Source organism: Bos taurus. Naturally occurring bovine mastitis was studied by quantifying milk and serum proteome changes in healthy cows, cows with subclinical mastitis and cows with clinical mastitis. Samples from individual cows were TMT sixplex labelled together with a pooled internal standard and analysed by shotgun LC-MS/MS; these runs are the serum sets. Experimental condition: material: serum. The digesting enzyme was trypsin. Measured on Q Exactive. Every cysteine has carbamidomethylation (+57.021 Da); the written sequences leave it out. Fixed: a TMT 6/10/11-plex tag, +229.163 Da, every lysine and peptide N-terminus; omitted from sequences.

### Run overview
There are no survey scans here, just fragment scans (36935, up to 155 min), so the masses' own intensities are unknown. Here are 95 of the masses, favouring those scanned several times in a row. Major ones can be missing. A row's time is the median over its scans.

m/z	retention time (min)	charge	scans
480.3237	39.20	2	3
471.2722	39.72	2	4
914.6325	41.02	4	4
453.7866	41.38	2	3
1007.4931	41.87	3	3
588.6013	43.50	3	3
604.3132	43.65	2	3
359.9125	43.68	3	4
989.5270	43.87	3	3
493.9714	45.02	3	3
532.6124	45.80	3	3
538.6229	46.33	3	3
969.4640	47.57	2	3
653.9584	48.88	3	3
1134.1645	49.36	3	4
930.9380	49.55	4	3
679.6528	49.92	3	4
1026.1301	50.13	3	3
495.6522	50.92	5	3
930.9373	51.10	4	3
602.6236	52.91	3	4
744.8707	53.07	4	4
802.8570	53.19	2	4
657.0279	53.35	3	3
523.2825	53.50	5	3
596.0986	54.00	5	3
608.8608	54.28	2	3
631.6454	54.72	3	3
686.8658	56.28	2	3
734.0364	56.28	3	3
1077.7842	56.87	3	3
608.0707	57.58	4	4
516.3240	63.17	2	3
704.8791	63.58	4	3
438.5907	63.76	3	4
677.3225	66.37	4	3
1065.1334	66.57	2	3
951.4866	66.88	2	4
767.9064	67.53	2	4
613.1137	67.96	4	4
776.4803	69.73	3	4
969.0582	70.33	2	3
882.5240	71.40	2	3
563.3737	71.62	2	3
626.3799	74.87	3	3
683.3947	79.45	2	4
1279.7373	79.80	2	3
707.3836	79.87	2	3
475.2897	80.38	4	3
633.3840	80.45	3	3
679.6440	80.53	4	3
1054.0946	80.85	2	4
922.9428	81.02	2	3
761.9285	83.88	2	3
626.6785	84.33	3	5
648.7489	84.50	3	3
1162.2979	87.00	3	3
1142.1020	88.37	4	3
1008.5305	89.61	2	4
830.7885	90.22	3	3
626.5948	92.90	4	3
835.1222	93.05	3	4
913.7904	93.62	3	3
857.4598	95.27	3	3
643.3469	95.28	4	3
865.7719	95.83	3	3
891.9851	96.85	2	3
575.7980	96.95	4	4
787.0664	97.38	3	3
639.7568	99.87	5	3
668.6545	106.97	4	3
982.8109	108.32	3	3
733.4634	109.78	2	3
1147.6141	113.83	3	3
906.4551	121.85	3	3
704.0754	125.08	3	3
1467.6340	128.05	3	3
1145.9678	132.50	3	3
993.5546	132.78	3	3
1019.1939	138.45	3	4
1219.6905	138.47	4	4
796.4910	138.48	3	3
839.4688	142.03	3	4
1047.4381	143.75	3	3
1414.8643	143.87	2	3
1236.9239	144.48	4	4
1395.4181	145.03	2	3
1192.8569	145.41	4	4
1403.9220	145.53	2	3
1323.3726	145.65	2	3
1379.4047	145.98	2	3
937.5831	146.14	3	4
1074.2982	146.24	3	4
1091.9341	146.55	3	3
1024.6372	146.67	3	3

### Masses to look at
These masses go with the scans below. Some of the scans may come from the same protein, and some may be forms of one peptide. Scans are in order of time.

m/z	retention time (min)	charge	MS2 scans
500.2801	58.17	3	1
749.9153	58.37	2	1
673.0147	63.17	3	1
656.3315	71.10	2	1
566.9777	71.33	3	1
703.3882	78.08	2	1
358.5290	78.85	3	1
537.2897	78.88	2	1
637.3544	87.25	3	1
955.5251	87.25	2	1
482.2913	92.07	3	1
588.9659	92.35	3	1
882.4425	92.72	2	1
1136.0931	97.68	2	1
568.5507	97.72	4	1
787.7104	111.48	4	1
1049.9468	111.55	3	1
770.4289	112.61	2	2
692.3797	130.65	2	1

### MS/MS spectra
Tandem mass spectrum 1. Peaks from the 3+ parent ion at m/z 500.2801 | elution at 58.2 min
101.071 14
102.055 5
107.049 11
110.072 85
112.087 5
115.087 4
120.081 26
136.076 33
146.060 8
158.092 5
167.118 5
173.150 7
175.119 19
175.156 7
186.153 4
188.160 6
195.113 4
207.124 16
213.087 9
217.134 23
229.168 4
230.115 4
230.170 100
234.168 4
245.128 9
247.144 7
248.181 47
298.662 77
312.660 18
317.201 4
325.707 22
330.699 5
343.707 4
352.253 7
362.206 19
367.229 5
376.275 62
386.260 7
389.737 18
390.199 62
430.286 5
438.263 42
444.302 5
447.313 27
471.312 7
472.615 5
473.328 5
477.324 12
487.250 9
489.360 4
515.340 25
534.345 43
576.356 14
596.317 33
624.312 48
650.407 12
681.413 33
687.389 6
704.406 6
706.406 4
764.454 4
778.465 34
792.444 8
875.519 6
Shortlist:
* CPHPPFGTK: 0.99
From: Histidine-rich glycoprotein (HRG, A0AAA9SPT2)
Annotated peaks:
110.072	immonium H
120.081	immonium F
167.118	int. PP-28
195.113	int. PP
217.134	int. PF-28
230.170	whole tag
245.128	int. PF
312.660	b(3)^2
362.206	a(1)
376.275	y(1)
389.737	y(5)^2
390.199	b(1)
438.263	y(6)^2
477.324	y(2)
487.250	b(2)
534.345	y(3)
596.317	a(3)
624.312	b(3)
681.413	y(4)
778.465	y(5)
875.519	y(6)

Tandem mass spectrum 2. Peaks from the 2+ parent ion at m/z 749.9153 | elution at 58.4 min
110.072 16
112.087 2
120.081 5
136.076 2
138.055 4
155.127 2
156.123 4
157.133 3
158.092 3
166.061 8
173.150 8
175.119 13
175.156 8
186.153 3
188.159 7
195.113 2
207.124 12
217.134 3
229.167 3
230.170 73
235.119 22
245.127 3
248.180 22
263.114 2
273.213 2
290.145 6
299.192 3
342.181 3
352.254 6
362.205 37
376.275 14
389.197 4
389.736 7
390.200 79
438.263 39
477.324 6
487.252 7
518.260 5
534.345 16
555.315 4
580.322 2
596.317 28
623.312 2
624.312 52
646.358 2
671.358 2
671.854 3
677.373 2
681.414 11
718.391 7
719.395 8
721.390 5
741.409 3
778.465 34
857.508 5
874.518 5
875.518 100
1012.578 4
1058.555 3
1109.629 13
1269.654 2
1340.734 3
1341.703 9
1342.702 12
Same neutral mass as scan 1, in a different charge state and at about the same time. Shared peaks include that scan's y(1), y(2), y(3), y(4), y(5), y(5)^2, y(6) and y(6)^2.
Shortlist:
* CPHPPFGTK: 0.99
From: Histidine-rich glycoprotein (HRG, A0AAA9SPT2)
Annotated peaks:
110.072	immonium H
120.081	immonium F
195.113	int. PP
207.124	int. PH-28
217.134	int. PF-28
230.170	whole tag
235.119	int. PH
245.127	int. PF
342.181	int. PPF
362.205	a(1)
376.275	y(1)
389.736	y(5)^2
390.200	b(1)
438.263	y(6)^2
477.324	y(2)
487.252	b(2)
534.345	y(3)
555.315	y(8)^2
596.317	a(3)
624.312	b(3)
681.414	y(4)
778.465	y(5)
857.508	y(6)-18
875.518	y(6)
1012.578	y(7)
1109.629	y(8)

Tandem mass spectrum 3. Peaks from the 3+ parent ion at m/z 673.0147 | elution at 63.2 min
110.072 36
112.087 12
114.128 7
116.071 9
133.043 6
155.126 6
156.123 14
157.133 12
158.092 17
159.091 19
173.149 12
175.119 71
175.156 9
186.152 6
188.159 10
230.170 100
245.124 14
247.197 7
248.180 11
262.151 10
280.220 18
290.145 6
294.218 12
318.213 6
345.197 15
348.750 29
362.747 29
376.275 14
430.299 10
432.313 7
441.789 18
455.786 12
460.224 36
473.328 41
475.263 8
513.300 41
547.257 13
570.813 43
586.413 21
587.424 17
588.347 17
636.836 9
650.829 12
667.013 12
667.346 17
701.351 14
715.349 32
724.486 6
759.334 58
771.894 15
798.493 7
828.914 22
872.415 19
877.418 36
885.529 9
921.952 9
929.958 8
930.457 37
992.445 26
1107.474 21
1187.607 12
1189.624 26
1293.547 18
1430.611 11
Shortlist:
* KHWDDCELNVSR: 0.99
From: Histidine-rich glycoprotein (HRG, A0AAA9SPT2)
Annotated peaks:
110.072	immonium H
112.087	immonium R-17
133.043	immonium C(cam)
158.092	y(1)-17
159.091	immonium W
175.119	y(1)
230.170	whole tag
245.124	y(2)-17
262.151	y(2)
294.218	b(1)^2
362.747	b(2)^2
455.786	b(3)^2
475.263	y(4)
513.300	b(4)^2
570.813	b(5)^2
587.424	b(1)
588.347	y(5)
650.829	b(6)^2
667.013	p-18^3
667.346	p-17^3
715.349	b(7)^2
724.486	b(2)
771.894	b(8)^2
828.914	b(9)^2
877.418	y(7)
992.445	y(8)
1107.474	y(9)
1293.547	y(10)
1430.611	y(11)
Another precursor seems to contribute: DDSPDLPK, 2+, precursor 672.87. Ions: y(1) 376.275, b(2) 460.224, y(2) 473.328, b(3) 547.257, y(3) 586.413, b(5) 759.334, y(5) 798.493, b(6) 872.415, y(6) 885.529

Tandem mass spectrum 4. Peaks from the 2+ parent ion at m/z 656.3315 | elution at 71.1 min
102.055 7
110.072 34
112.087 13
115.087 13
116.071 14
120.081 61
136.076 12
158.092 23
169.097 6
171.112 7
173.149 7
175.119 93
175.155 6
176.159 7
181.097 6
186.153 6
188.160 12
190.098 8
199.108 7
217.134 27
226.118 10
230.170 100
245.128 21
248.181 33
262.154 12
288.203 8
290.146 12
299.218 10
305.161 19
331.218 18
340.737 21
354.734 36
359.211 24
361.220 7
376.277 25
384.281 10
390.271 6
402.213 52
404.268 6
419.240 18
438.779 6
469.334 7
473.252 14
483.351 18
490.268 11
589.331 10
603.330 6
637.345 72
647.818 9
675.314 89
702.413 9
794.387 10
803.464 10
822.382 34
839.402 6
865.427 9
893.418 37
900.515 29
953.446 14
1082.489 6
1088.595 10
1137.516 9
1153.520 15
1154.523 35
Shortlist:
* ENSDFAPFR: 0.99
From: Histidine-rich glycoprotein (HRG, A0AAA9SPT2)
Annotated peaks:
102.055	immonium E
112.087	immonium R-17
120.081	immonium F
158.092	y(1)-17
169.097	int. AP
175.119	y(1)
217.134	int. PF-28
230.170	whole tag
245.128	int. PF
305.161	y(2)-17
331.218	a(1)
359.211	b(1)
402.213	y(3)-17
419.240	y(3)
473.252	b(2)
637.345	y(5)
647.818	p-17^2
675.314	b(4)
794.387	a(5)
822.382	b(5)
839.402	y(7)
865.427	a(6)
893.418	b(6)
953.446	y(8)

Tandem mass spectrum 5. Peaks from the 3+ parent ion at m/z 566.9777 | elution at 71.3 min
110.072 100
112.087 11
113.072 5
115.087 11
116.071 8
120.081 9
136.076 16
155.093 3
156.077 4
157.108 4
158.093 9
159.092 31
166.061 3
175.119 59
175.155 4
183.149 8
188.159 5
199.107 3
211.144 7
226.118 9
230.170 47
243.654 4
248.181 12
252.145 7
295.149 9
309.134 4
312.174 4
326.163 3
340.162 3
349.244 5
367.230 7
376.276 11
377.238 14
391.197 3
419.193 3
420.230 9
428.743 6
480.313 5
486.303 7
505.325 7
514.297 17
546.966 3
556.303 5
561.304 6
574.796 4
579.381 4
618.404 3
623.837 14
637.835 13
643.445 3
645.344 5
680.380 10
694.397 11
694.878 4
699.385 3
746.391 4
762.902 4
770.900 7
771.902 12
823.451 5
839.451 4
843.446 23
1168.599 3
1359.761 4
Shortlist:
* FHWRPTGYIHR: 0.99
From: Histidine-rich glycoprotein (HRG, A0AAA9SPT2)
Annotated peaks:
110.072	immonium H
112.087	immonium R-17
120.081	immonium F
136.076	immonium Y
157.108	y(1)-18
158.093	y(1)-17
159.092	immonium W
175.119	y(1)
199.107	int. PT
230.170	whole tag
295.149	y(2)-17
312.174	y(2)
349.244	a(1)
377.238	b(1)
419.193	int. PTGY
420.230	b(4)-17^2
428.743	b(4)^2
486.303	a(2)
514.297	b(2)
556.303	b(7)^2
561.304	p-17^3
637.835	b(8)^2
645.344	y(5)
746.391	y(6)
762.902	b(10)^2
839.451	b(4)-17
843.446	y(7)
1168.599	y(9)-17

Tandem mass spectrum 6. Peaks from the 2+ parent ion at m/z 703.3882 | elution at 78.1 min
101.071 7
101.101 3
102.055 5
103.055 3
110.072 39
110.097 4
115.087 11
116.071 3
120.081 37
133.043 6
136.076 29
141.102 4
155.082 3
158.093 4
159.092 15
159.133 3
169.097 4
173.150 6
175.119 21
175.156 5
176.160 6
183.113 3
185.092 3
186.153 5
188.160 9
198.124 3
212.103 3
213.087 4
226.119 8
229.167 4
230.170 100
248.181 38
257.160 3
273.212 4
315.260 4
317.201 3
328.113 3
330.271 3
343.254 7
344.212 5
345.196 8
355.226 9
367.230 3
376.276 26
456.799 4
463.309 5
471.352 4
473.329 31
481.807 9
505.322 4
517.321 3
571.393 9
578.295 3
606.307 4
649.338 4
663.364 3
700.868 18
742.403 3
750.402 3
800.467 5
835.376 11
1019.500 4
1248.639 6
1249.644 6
Shortlist:
* NFDNDIALVR: 0.99
From: Complement C1s subcomponent (C1S, Q0VCX1)
Annotated peaks:
120.081	immonium F
158.093	y(1)-17
175.119	y(1)
230.170	whole tag
257.160	y(2)-17
344.212	b(1)
571.393	y(5)
606.307	b(3)
800.467	y(7)
835.376	b(5)
1019.500	b(7)

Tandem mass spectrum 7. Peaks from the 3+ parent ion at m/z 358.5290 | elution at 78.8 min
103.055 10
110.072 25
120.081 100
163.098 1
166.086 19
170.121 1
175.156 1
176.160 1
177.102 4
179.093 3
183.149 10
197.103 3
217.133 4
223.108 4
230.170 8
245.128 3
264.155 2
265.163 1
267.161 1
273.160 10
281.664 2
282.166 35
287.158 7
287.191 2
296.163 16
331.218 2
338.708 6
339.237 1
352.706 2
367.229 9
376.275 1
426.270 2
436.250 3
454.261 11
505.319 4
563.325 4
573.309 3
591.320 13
Shortlist:
* HSHIFGF: 0.99
From: Histidine-rich glycoprotein (HRG, A0AAA9SPT2)
Annotated peaks:
110.072	immonium H
120.081	immonium F
166.086	y(1)
223.108	y(2)
230.170	whole tag
287.158	b(3)-18^2
296.163	b(3)^2
339.237	a(1)
352.706	b(4)^2
367.229	b(1)
426.270	a(2)
436.250	b(2)-18
454.261	b(2)
563.325	a(3)
573.309	b(3)-18
591.320	b(3)

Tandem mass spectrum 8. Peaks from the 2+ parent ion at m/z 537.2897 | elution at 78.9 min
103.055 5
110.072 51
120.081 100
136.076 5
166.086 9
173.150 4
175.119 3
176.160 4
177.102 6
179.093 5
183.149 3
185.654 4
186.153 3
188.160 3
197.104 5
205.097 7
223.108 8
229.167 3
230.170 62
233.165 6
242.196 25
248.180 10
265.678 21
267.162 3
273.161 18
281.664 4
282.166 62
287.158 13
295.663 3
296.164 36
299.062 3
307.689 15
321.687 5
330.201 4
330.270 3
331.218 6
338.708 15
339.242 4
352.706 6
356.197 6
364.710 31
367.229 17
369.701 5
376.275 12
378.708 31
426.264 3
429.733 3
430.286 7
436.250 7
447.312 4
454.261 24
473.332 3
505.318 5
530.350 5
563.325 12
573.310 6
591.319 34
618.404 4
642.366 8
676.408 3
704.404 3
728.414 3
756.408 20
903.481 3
The same neutral mass as scan 7, at another charge and at about the same time. Recurring here: that scan's b(1), b(2), b(3), b(4)^2, y(1) and y(2).
Shortlist:
* HSHIFGF: 0.98
From: Histidine-rich glycoprotein (HRG, A0AAA9SPT2)
Annotated peaks:
110.072	immonium H
120.081	immonium F
166.086	y(1)
205.097	y(2)-18
223.108	y(2)
230.170	whole tag
352.706	b(4)^2
367.229	b(1)
426.264	a(2)
436.250	b(2)-18
454.261	b(2)
563.325	a(3)
573.310	b(3)-18
591.319	b(3)
676.408	a(4)
704.404	b(4)

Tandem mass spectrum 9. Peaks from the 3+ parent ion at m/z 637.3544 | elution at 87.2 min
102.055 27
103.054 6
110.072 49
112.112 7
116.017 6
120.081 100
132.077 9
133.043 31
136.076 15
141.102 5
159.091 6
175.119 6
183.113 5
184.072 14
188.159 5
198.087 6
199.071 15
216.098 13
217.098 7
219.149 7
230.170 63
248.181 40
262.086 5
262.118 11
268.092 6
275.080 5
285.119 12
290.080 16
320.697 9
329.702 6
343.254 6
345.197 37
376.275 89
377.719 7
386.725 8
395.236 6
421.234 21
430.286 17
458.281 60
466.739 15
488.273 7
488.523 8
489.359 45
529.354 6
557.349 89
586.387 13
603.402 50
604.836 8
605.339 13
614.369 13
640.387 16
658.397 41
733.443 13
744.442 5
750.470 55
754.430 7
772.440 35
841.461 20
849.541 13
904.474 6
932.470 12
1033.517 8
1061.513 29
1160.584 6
Shortlist:
* DIVTNCEVFNLK: 0.99
From: Histidine-rich glycoprotein (HRG, A0AAA9SPT2)
Annotated peaks:
102.055	immonium E
120.081	immonium F
133.043	immonium C(cam)
198.087	int. TN-18
216.098	int. TN
230.170	whole tag
262.086	int. CE-28
262.118	int. FN
275.080	int. NC
290.080	int. CE
345.197	b(1)
376.275	y(1)
430.286	a(2)
458.281	b(2)
489.359	y(2)
529.354	a(3)
557.349	b(3)
603.402	y(3)
640.387	b(4)-18
658.397	b(4)
733.443	y(4)-17
744.442	a(5)
750.470	y(4)
754.430	b(5)-18
772.440	b(5)
849.541	y(5)
904.474	a(6)
932.470	b(6)
1033.517	a(7)
1061.513	b(7)
1160.584	b(8)

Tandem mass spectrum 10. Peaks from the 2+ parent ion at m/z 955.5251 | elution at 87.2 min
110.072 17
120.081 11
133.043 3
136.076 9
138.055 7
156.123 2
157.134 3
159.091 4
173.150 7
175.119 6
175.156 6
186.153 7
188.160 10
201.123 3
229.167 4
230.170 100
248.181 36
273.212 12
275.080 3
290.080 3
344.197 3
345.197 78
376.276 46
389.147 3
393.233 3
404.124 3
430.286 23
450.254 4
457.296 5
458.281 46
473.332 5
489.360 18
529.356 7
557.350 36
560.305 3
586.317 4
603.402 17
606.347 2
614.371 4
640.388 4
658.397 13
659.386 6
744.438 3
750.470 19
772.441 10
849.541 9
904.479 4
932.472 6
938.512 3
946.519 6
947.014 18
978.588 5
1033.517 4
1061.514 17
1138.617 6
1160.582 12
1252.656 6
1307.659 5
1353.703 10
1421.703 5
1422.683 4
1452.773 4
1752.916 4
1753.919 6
Same neutral mass as scan 9, in a different charge state and at about the same time. Shared peaks include that scan's b(6), b(7), b(8), y(1), y(2), y(3), y(4) and y(5).
Shortlist:
* DIVTNCEVFNLK: 0.99
From: Histidine-rich glycoprotein (HRG, A0AAA9SPT2)
Annotated peaks:
120.081	immonium F
133.043	immonium C(cam)
201.123	int. VT
230.170	whole tag
275.080	int. NC
290.080	int. CE
345.197	b(1)
376.276	y(1)
389.147	int. CEV
404.124	int. NCE
430.286	a(2)
458.281	b(2)
489.360	y(2)
529.356	a(3)
557.350	b(3)
603.402	y(3)
640.388	b(4)-18
658.397	b(4)
750.470	y(4)
772.441	b(5)
849.541	y(5)
904.479	a(6)
932.472	b(6)
946.519	p-18^2
947.014	p-17^2
978.588	y(6)
1033.517	a(7)
1061.514	b(7)
1138.617	y(7)
1160.582	b(8)
1252.656	y(8)
1307.659	b(9)
1353.703	y(9)
1421.703	b(10)
1452.773	y(10)

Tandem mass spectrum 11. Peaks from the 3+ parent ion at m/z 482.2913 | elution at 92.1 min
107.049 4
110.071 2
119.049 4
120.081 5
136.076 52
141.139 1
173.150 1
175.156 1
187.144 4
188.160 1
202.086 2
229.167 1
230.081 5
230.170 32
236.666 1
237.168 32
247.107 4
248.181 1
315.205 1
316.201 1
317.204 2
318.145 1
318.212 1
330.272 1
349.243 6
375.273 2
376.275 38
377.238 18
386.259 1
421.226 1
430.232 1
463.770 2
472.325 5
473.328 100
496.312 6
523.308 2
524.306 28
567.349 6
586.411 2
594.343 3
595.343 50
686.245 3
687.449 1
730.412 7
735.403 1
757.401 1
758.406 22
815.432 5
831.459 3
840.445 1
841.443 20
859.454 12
Shortlist:
* FFAYTLPK: 0.99
From: Histidine-rich glycoprotein (HRG, A0AAA9SPT2)
Annotated peaks:
120.081	immonium F
136.076	immonium Y
230.170	whole tag
237.168	y(2)^2
349.243	a(1)
376.275	y(1)
377.238	b(1)
473.328	y(2)
496.312	a(2)
524.306	b(2)
567.349	a(3)
586.411	y(3)
595.343	b(3)
730.412	a(4)
758.406	b(4)
831.459	a(5)
841.443	b(5)-18
859.454	b(5)

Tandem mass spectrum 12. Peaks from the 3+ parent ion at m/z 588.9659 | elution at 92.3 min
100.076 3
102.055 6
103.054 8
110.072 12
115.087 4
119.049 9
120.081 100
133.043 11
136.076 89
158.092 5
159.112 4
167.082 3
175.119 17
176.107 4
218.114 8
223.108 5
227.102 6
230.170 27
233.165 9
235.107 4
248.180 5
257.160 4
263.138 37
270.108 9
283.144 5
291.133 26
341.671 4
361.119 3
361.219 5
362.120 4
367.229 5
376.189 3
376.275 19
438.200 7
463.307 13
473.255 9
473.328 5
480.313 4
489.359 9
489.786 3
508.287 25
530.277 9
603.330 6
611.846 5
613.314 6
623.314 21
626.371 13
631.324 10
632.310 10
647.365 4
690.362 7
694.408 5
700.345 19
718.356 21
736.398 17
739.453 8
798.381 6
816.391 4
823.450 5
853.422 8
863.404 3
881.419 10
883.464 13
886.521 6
Shortlist:
* GGEGTSYFLDFSVR at M+1: 0.99
From: Histidine-rich glycoprotein (HRG, A0AAA9SPT2)
Annotated peaks:
102.055	immonium E
120.081	immonium F
136.076	immonium Y
158.092	y(1)-17
175.119	y(1)
230.170	whole tag
235.107	int. FS
257.160	y(2)-17
361.219	y(3)
376.189	int. FLD
473.255	b(3)
508.287	y(4)
530.277	b(4)
603.330	a(5)
613.314	b(5)-18
623.314	y(5)
631.324	b(5)
690.362	a(6)
700.345	b(6)-18
718.356	b(6)
736.398	y(6)
853.422	a(7)
863.404	b(7)-18
881.419	b(7)
883.464	y(7)

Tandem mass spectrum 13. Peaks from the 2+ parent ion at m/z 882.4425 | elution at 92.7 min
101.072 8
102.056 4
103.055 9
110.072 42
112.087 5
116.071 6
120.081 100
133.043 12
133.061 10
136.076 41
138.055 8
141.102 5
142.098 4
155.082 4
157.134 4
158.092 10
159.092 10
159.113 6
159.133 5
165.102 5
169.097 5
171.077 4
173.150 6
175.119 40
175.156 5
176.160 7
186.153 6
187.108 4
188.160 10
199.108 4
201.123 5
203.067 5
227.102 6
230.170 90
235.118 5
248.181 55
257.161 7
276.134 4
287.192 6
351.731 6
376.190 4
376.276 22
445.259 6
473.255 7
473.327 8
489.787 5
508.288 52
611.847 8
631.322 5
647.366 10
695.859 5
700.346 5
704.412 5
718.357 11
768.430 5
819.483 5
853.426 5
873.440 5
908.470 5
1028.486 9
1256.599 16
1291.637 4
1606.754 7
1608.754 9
Shortlist:
* GGEGTSYFLDFSVR: 0.99
From: Histidine-rich glycoprotein (HRG, A0AAA9SPT2)
Annotated peaks:
102.056	immonium E
112.087	immonium R-17
120.081	immonium F
136.076	immonium Y
158.092	y(1)-17
159.113	int. SV-28
169.097	int. SV-18
175.119	y(1)
187.108	int. SV
230.170	whole tag
257.161	y(2)-17
287.192	b(1)
445.259	a(3)
473.255	b(3)
508.288	y(4)
631.322	b(5)
700.346	b(6)-18
718.357	b(6)
873.440	p-18^2
1028.486	b(8)
1256.599	b(10)
1291.637	y(11)

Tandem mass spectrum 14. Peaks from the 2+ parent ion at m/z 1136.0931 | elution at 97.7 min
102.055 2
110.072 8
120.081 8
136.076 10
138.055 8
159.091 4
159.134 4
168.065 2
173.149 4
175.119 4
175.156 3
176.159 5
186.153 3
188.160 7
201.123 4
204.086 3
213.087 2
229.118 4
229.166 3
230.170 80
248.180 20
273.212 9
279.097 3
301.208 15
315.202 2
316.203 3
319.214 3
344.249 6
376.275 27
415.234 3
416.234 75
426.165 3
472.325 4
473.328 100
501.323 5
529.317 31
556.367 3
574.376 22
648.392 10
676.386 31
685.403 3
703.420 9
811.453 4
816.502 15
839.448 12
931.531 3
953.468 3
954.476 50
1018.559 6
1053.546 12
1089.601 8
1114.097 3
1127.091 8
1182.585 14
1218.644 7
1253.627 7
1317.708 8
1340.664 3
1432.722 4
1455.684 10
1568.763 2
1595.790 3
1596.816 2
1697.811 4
Shortlist:
* ADLFYDVEASDLETPK: 0.99
From: Histidine-rich glycoprotein (HRG, A0AAA9SPT2)
Annotated peaks:
102.055	immonium E
120.081	immonium F
136.076	immonium Y
201.123	int. DL-28
229.118	int. DL
230.170	whole tag
273.212	a(1)
279.097	int. YD
301.208	b(1)
376.275	y(1)
416.234	b(2)
426.165	int. FYD
473.328	y(2)
501.323	a(3)
529.317	b(3)
556.367	y(3)-18
574.376	y(3)
648.392	a(4)
676.386	b(4)
685.403	y(4)-18
703.420	y(4)
811.453	a(5)
816.502	y(5)
839.448	b(5)
931.531	y(6)
954.476	b(6)
1018.559	y(7)
1053.546	b(7)
1089.601	y(8)
1127.091	p-18^2
1182.585	b(8)
1218.644	y(9)
1253.627	b(9)
1317.708	y(10)
1340.664	b(10)
1455.684	b(11)
1568.763	b(12)
1595.790	y(12)
1697.811	b(13)

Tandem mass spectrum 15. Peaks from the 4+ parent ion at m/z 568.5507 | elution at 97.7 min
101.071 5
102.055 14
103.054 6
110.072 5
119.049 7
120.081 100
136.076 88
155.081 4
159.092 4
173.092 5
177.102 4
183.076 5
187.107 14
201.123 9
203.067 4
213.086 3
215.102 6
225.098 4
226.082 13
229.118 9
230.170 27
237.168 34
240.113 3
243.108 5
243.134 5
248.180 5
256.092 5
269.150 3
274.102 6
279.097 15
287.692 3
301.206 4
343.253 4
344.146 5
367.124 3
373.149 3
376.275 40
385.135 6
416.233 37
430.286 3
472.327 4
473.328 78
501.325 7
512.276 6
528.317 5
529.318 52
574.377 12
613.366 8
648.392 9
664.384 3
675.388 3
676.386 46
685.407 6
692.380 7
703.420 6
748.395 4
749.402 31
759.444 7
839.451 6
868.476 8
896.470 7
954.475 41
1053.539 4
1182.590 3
The same neutral mass as scan 14, in a different charge state and at about the same time. Shared peaks include scan 14's b(5), b(6), b(7), b(8), y(1), y(2), y(3) and y(4).
Shortlist:
* ADLFYDVEASDLETPK: 0.99
From: Histidine-rich glycoprotein (HRG, A0AAA9SPT2)
Annotated peaks:
102.055	immonium E
120.081	immonium F
136.076	immonium Y
187.107	int. DV-28
201.123	int. DL-28
203.067	int. SD
215.102	int. DV
229.118	int. DL
230.170	whole tag
237.168	y(2)^2
243.134	int. LE
256.092	int. ASD-18
274.102	int. ASD
279.097	int. YD
287.692	y(3)^2
301.206	b(1)
344.146	int. DVE
376.275	y(1)
416.233	b(2)
473.328	y(2)
501.325	a(3)
529.318	b(3)
574.377	y(3)
648.392	a(4)
676.386	b(4)
685.407	y(4)-18
703.420	y(4)
839.451	b(5)
954.475	b(6)
1053.539	b(7)
1182.590	b(8)

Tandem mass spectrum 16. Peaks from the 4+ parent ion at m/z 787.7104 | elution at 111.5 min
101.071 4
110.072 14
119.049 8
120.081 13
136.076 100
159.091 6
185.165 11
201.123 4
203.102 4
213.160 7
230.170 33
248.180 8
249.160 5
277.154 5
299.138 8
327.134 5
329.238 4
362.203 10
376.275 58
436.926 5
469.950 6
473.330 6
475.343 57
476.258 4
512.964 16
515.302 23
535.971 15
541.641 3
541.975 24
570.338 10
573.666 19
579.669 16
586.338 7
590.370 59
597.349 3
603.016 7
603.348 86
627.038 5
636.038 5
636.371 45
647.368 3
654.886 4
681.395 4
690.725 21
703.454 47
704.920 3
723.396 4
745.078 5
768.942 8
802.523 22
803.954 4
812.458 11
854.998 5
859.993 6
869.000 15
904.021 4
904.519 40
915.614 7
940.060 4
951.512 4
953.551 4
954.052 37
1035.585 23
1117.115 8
Shortlist:
* VADAHLDKVESIAVYYLVLDVK: 0.99
From: Histidine-rich glycoprotein (HRG, A0AAA9SPT2)
Annotated peaks:
110.072	immonium H
136.076	immonium Y
185.165	int. LV-28
201.123	int. SI
213.160	int. LV
230.170	whole tag
249.160	int. YL-28
277.154	int. YL
299.138	int. YY-28
327.134	int. YY
329.238	b(1)
362.203	b(5)^2
376.275	y(1)
436.926	b(8)^3
469.950	b(9)^3
475.343	y(2)
476.258	b(7)^2
512.964	b(10)^3
515.302	b(3)
541.975	b(11)^3
579.669	b(12)^3
586.338	b(4)
590.370	y(3)
603.348	b(13)^3
636.371	b(14)^3
654.886	b(8)^2
690.725	b(15)^3
703.454	y(4)
723.396	b(5)
745.078	b(16)^3
768.942	b(10)^2
802.523	y(5)
812.458	b(11)^2
859.993	b(12)-18^2
869.000	b(12)^2
904.519	b(13)^2
915.614	y(6)
951.512	b(7)
954.052	b(14)^2
1035.585	b(15)^2
1117.115	b(16)^2

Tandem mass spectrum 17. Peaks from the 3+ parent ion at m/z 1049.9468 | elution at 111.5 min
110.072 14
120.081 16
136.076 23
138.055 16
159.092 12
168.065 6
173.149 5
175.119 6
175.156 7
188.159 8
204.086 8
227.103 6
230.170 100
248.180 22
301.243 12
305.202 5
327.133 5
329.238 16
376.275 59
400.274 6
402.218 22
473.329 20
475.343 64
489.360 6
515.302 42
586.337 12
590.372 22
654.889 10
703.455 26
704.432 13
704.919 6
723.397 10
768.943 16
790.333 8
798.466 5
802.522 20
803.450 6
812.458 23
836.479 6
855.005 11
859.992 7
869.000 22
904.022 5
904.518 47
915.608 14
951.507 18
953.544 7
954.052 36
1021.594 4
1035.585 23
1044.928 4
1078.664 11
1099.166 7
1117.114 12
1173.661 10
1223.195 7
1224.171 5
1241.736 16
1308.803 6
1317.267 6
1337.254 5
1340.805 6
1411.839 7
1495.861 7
The same neutral mass as scan 16, in a different charge state and at about the same time. Recurring here: that scan's b(15)^2, b(16)^2, y(1), y(2), y(3), y(4), y(5) and y(6).
Shortlist:
* VADAHLDKVESIAVYYLVLDVK: 0.99
From: Histidine-rich glycoprotein (HRG, A0AAA9SPT2)
Annotated peaks:
110.072	immonium H
136.076	immonium Y
230.170	whole tag
301.243	a(1)
327.133	int. YY
329.238	b(1)
376.275	y(1)
400.274	b(2)
475.343	y(2)
515.302	b(3)
586.337	b(4)
590.372	y(3)
654.889	b(8)^2
703.455	y(4)
723.397	b(5)
768.943	b(10)^2
802.522	y(5)
803.450	b(11)-18^2
812.458	b(11)^2
836.479	b(6)
859.992	b(12)-18^2
869.000	b(12)^2
904.518	b(13)^2
915.608	y(6)
951.507	b(7)
954.052	b(14)^2
1035.585	b(15)^2
1078.664	y(7)
1099.166	y(15)^2
1117.114	b(16)^2
1173.661	b(17)^2
1223.195	b(18)^2
1241.736	y(8)
1317.267	y(19)^2
1337.254	b(20)^2
1340.805	y(9)
1411.839	y(10)

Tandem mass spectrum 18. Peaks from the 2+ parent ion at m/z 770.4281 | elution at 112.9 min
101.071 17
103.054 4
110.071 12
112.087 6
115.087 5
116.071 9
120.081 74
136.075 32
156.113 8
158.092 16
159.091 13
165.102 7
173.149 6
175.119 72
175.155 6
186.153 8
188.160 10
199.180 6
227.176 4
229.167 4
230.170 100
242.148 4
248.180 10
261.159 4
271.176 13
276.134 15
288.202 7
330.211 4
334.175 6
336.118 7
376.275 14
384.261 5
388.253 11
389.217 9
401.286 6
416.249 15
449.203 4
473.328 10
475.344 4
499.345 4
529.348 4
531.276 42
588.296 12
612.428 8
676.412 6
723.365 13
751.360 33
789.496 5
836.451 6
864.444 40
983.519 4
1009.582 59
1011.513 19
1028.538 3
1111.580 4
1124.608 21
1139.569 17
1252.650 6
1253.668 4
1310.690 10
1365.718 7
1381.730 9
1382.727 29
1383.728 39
Shortlist:
* WDGYLFQLLR: 0.99
From: Histidine-rich glycoprotein (HRG, A0AAA9SPT2)
Annotated peaks:
101.071	immonium Q
112.087	immonium R-17
120.081	immonium F
136.075	immonium Y
158.092	y(1)-17
159.091	immonium W
175.119	y(1)
199.180	int. LL-28
227.176	int. LL
230.170	whole tag
242.148	int. QL
261.159	int. LF
271.176	y(2)-17
276.134	int. FQ
288.202	y(2)
334.175	int. GYL
336.118	int. DGY
384.261	y(3)-17
388.253	a(1)
389.217	int. LFQ
401.286	y(3)
416.249	b(1)
449.203	int. DGYL
529.348	y(4)
531.276	b(2)
588.296	b(3)
676.412	y(5)
723.365	a(4)
751.360	b(4)
789.496	y(6)
836.451	a(5)
864.444	b(5)
983.519	a(6)
1009.582	y(8)
1011.513	b(6)
1111.580	a(7)
1124.608	y(9)
1139.569	b(7)
1252.650	b(8)

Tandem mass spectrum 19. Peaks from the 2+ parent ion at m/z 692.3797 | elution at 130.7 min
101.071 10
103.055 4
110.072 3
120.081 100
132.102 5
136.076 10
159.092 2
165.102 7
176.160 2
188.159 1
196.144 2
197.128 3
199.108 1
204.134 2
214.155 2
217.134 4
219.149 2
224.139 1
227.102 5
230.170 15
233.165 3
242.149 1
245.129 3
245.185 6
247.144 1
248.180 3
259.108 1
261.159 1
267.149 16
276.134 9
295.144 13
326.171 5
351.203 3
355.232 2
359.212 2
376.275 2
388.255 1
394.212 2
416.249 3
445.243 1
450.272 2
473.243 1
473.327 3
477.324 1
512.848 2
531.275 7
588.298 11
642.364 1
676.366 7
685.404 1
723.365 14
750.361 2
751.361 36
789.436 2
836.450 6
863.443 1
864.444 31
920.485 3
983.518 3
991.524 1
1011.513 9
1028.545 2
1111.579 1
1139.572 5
Against scan 18, the neutral mass is about 156.10 Da lighter. Recurring here: that scan's b(1), b(2), b(3), b(4), b(5), b(6) and b(7). Moved by the same mass: scan 18's y(2) to 132.102 (y(1) here), y(3) to 245.185 (y(2) here).
Shortlist:
* WDGYLFQLL: 0.99
From: Histidine-rich glycoprotein (HRG, A0AAA9SPT2)
Annotated peaks:
101.071	immonium Q
120.081	immonium F
132.102	y(1)
136.076	immonium Y
159.092	immonium W
214.155	int. QL-28
230.170	whole tag
233.165	int. LF-28
242.149	int. QL
245.185	y(2)
261.159	int. LF
276.134	int. FQ
355.232	y(3)-18
388.255	a(1)
416.249	b(1)
531.275	b(2)
588.298	b(3)
723.365	a(4)
751.361	b(4)
836.450	y(7)-17
864.444	b(5)
983.518	a(6)
1011.513	b(6)
1111.579	a(7)
1139.572	b(7)

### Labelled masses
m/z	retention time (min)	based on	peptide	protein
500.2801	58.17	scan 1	CPHPPFGTK	HRG
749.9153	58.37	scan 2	CPHPPFGTK	HRG
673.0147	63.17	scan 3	KHWDDCELNVSR	HRG
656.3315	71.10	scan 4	ENSDFAPFR	HRG
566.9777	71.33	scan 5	FHWRPTGYIHR	HRG
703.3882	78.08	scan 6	NFDNDIALVR	C1S
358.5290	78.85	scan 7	HSHIFGF	HRG
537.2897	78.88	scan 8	HSHIFGF	HRG
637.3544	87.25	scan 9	DIVTNCEVFNLK	HRG
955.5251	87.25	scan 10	DIVTNCEVFNLK	HRG
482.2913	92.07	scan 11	FFAYTLPK	HRG
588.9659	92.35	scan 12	GGEGTSYFLDFSVR at M+1	HRG
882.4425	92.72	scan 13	GGEGTSYFLDFSVR	HRG
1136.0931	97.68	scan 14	ADLFYDVEASDLETPK	HRG
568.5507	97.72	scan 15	ADLFYDVEASDLETPK	HRG
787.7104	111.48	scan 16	VADAHLDKVESIAVYYLVLDVK	HRG
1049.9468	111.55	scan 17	VADAHLDKVESIAVYYLVLDVK	HRG
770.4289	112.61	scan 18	WDGYLFQLLR	HRG
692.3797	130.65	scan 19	WDGYLFQLL	HRG

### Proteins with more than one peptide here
- Scans 1, 2, 3, 4, 5, 7, 8, 9, 10, 11, 12, 13, 14, 15, 16, 17, 18 and 19: 12 peptides of Histidine-rich glycoprotein (HRG, A0AAA9SPT2). These scans cover residues 74-105, 115-126, 199-207, 219-232, 242-248, 251-278, 358-366, 489-499 and 557-564 of its 564 residues.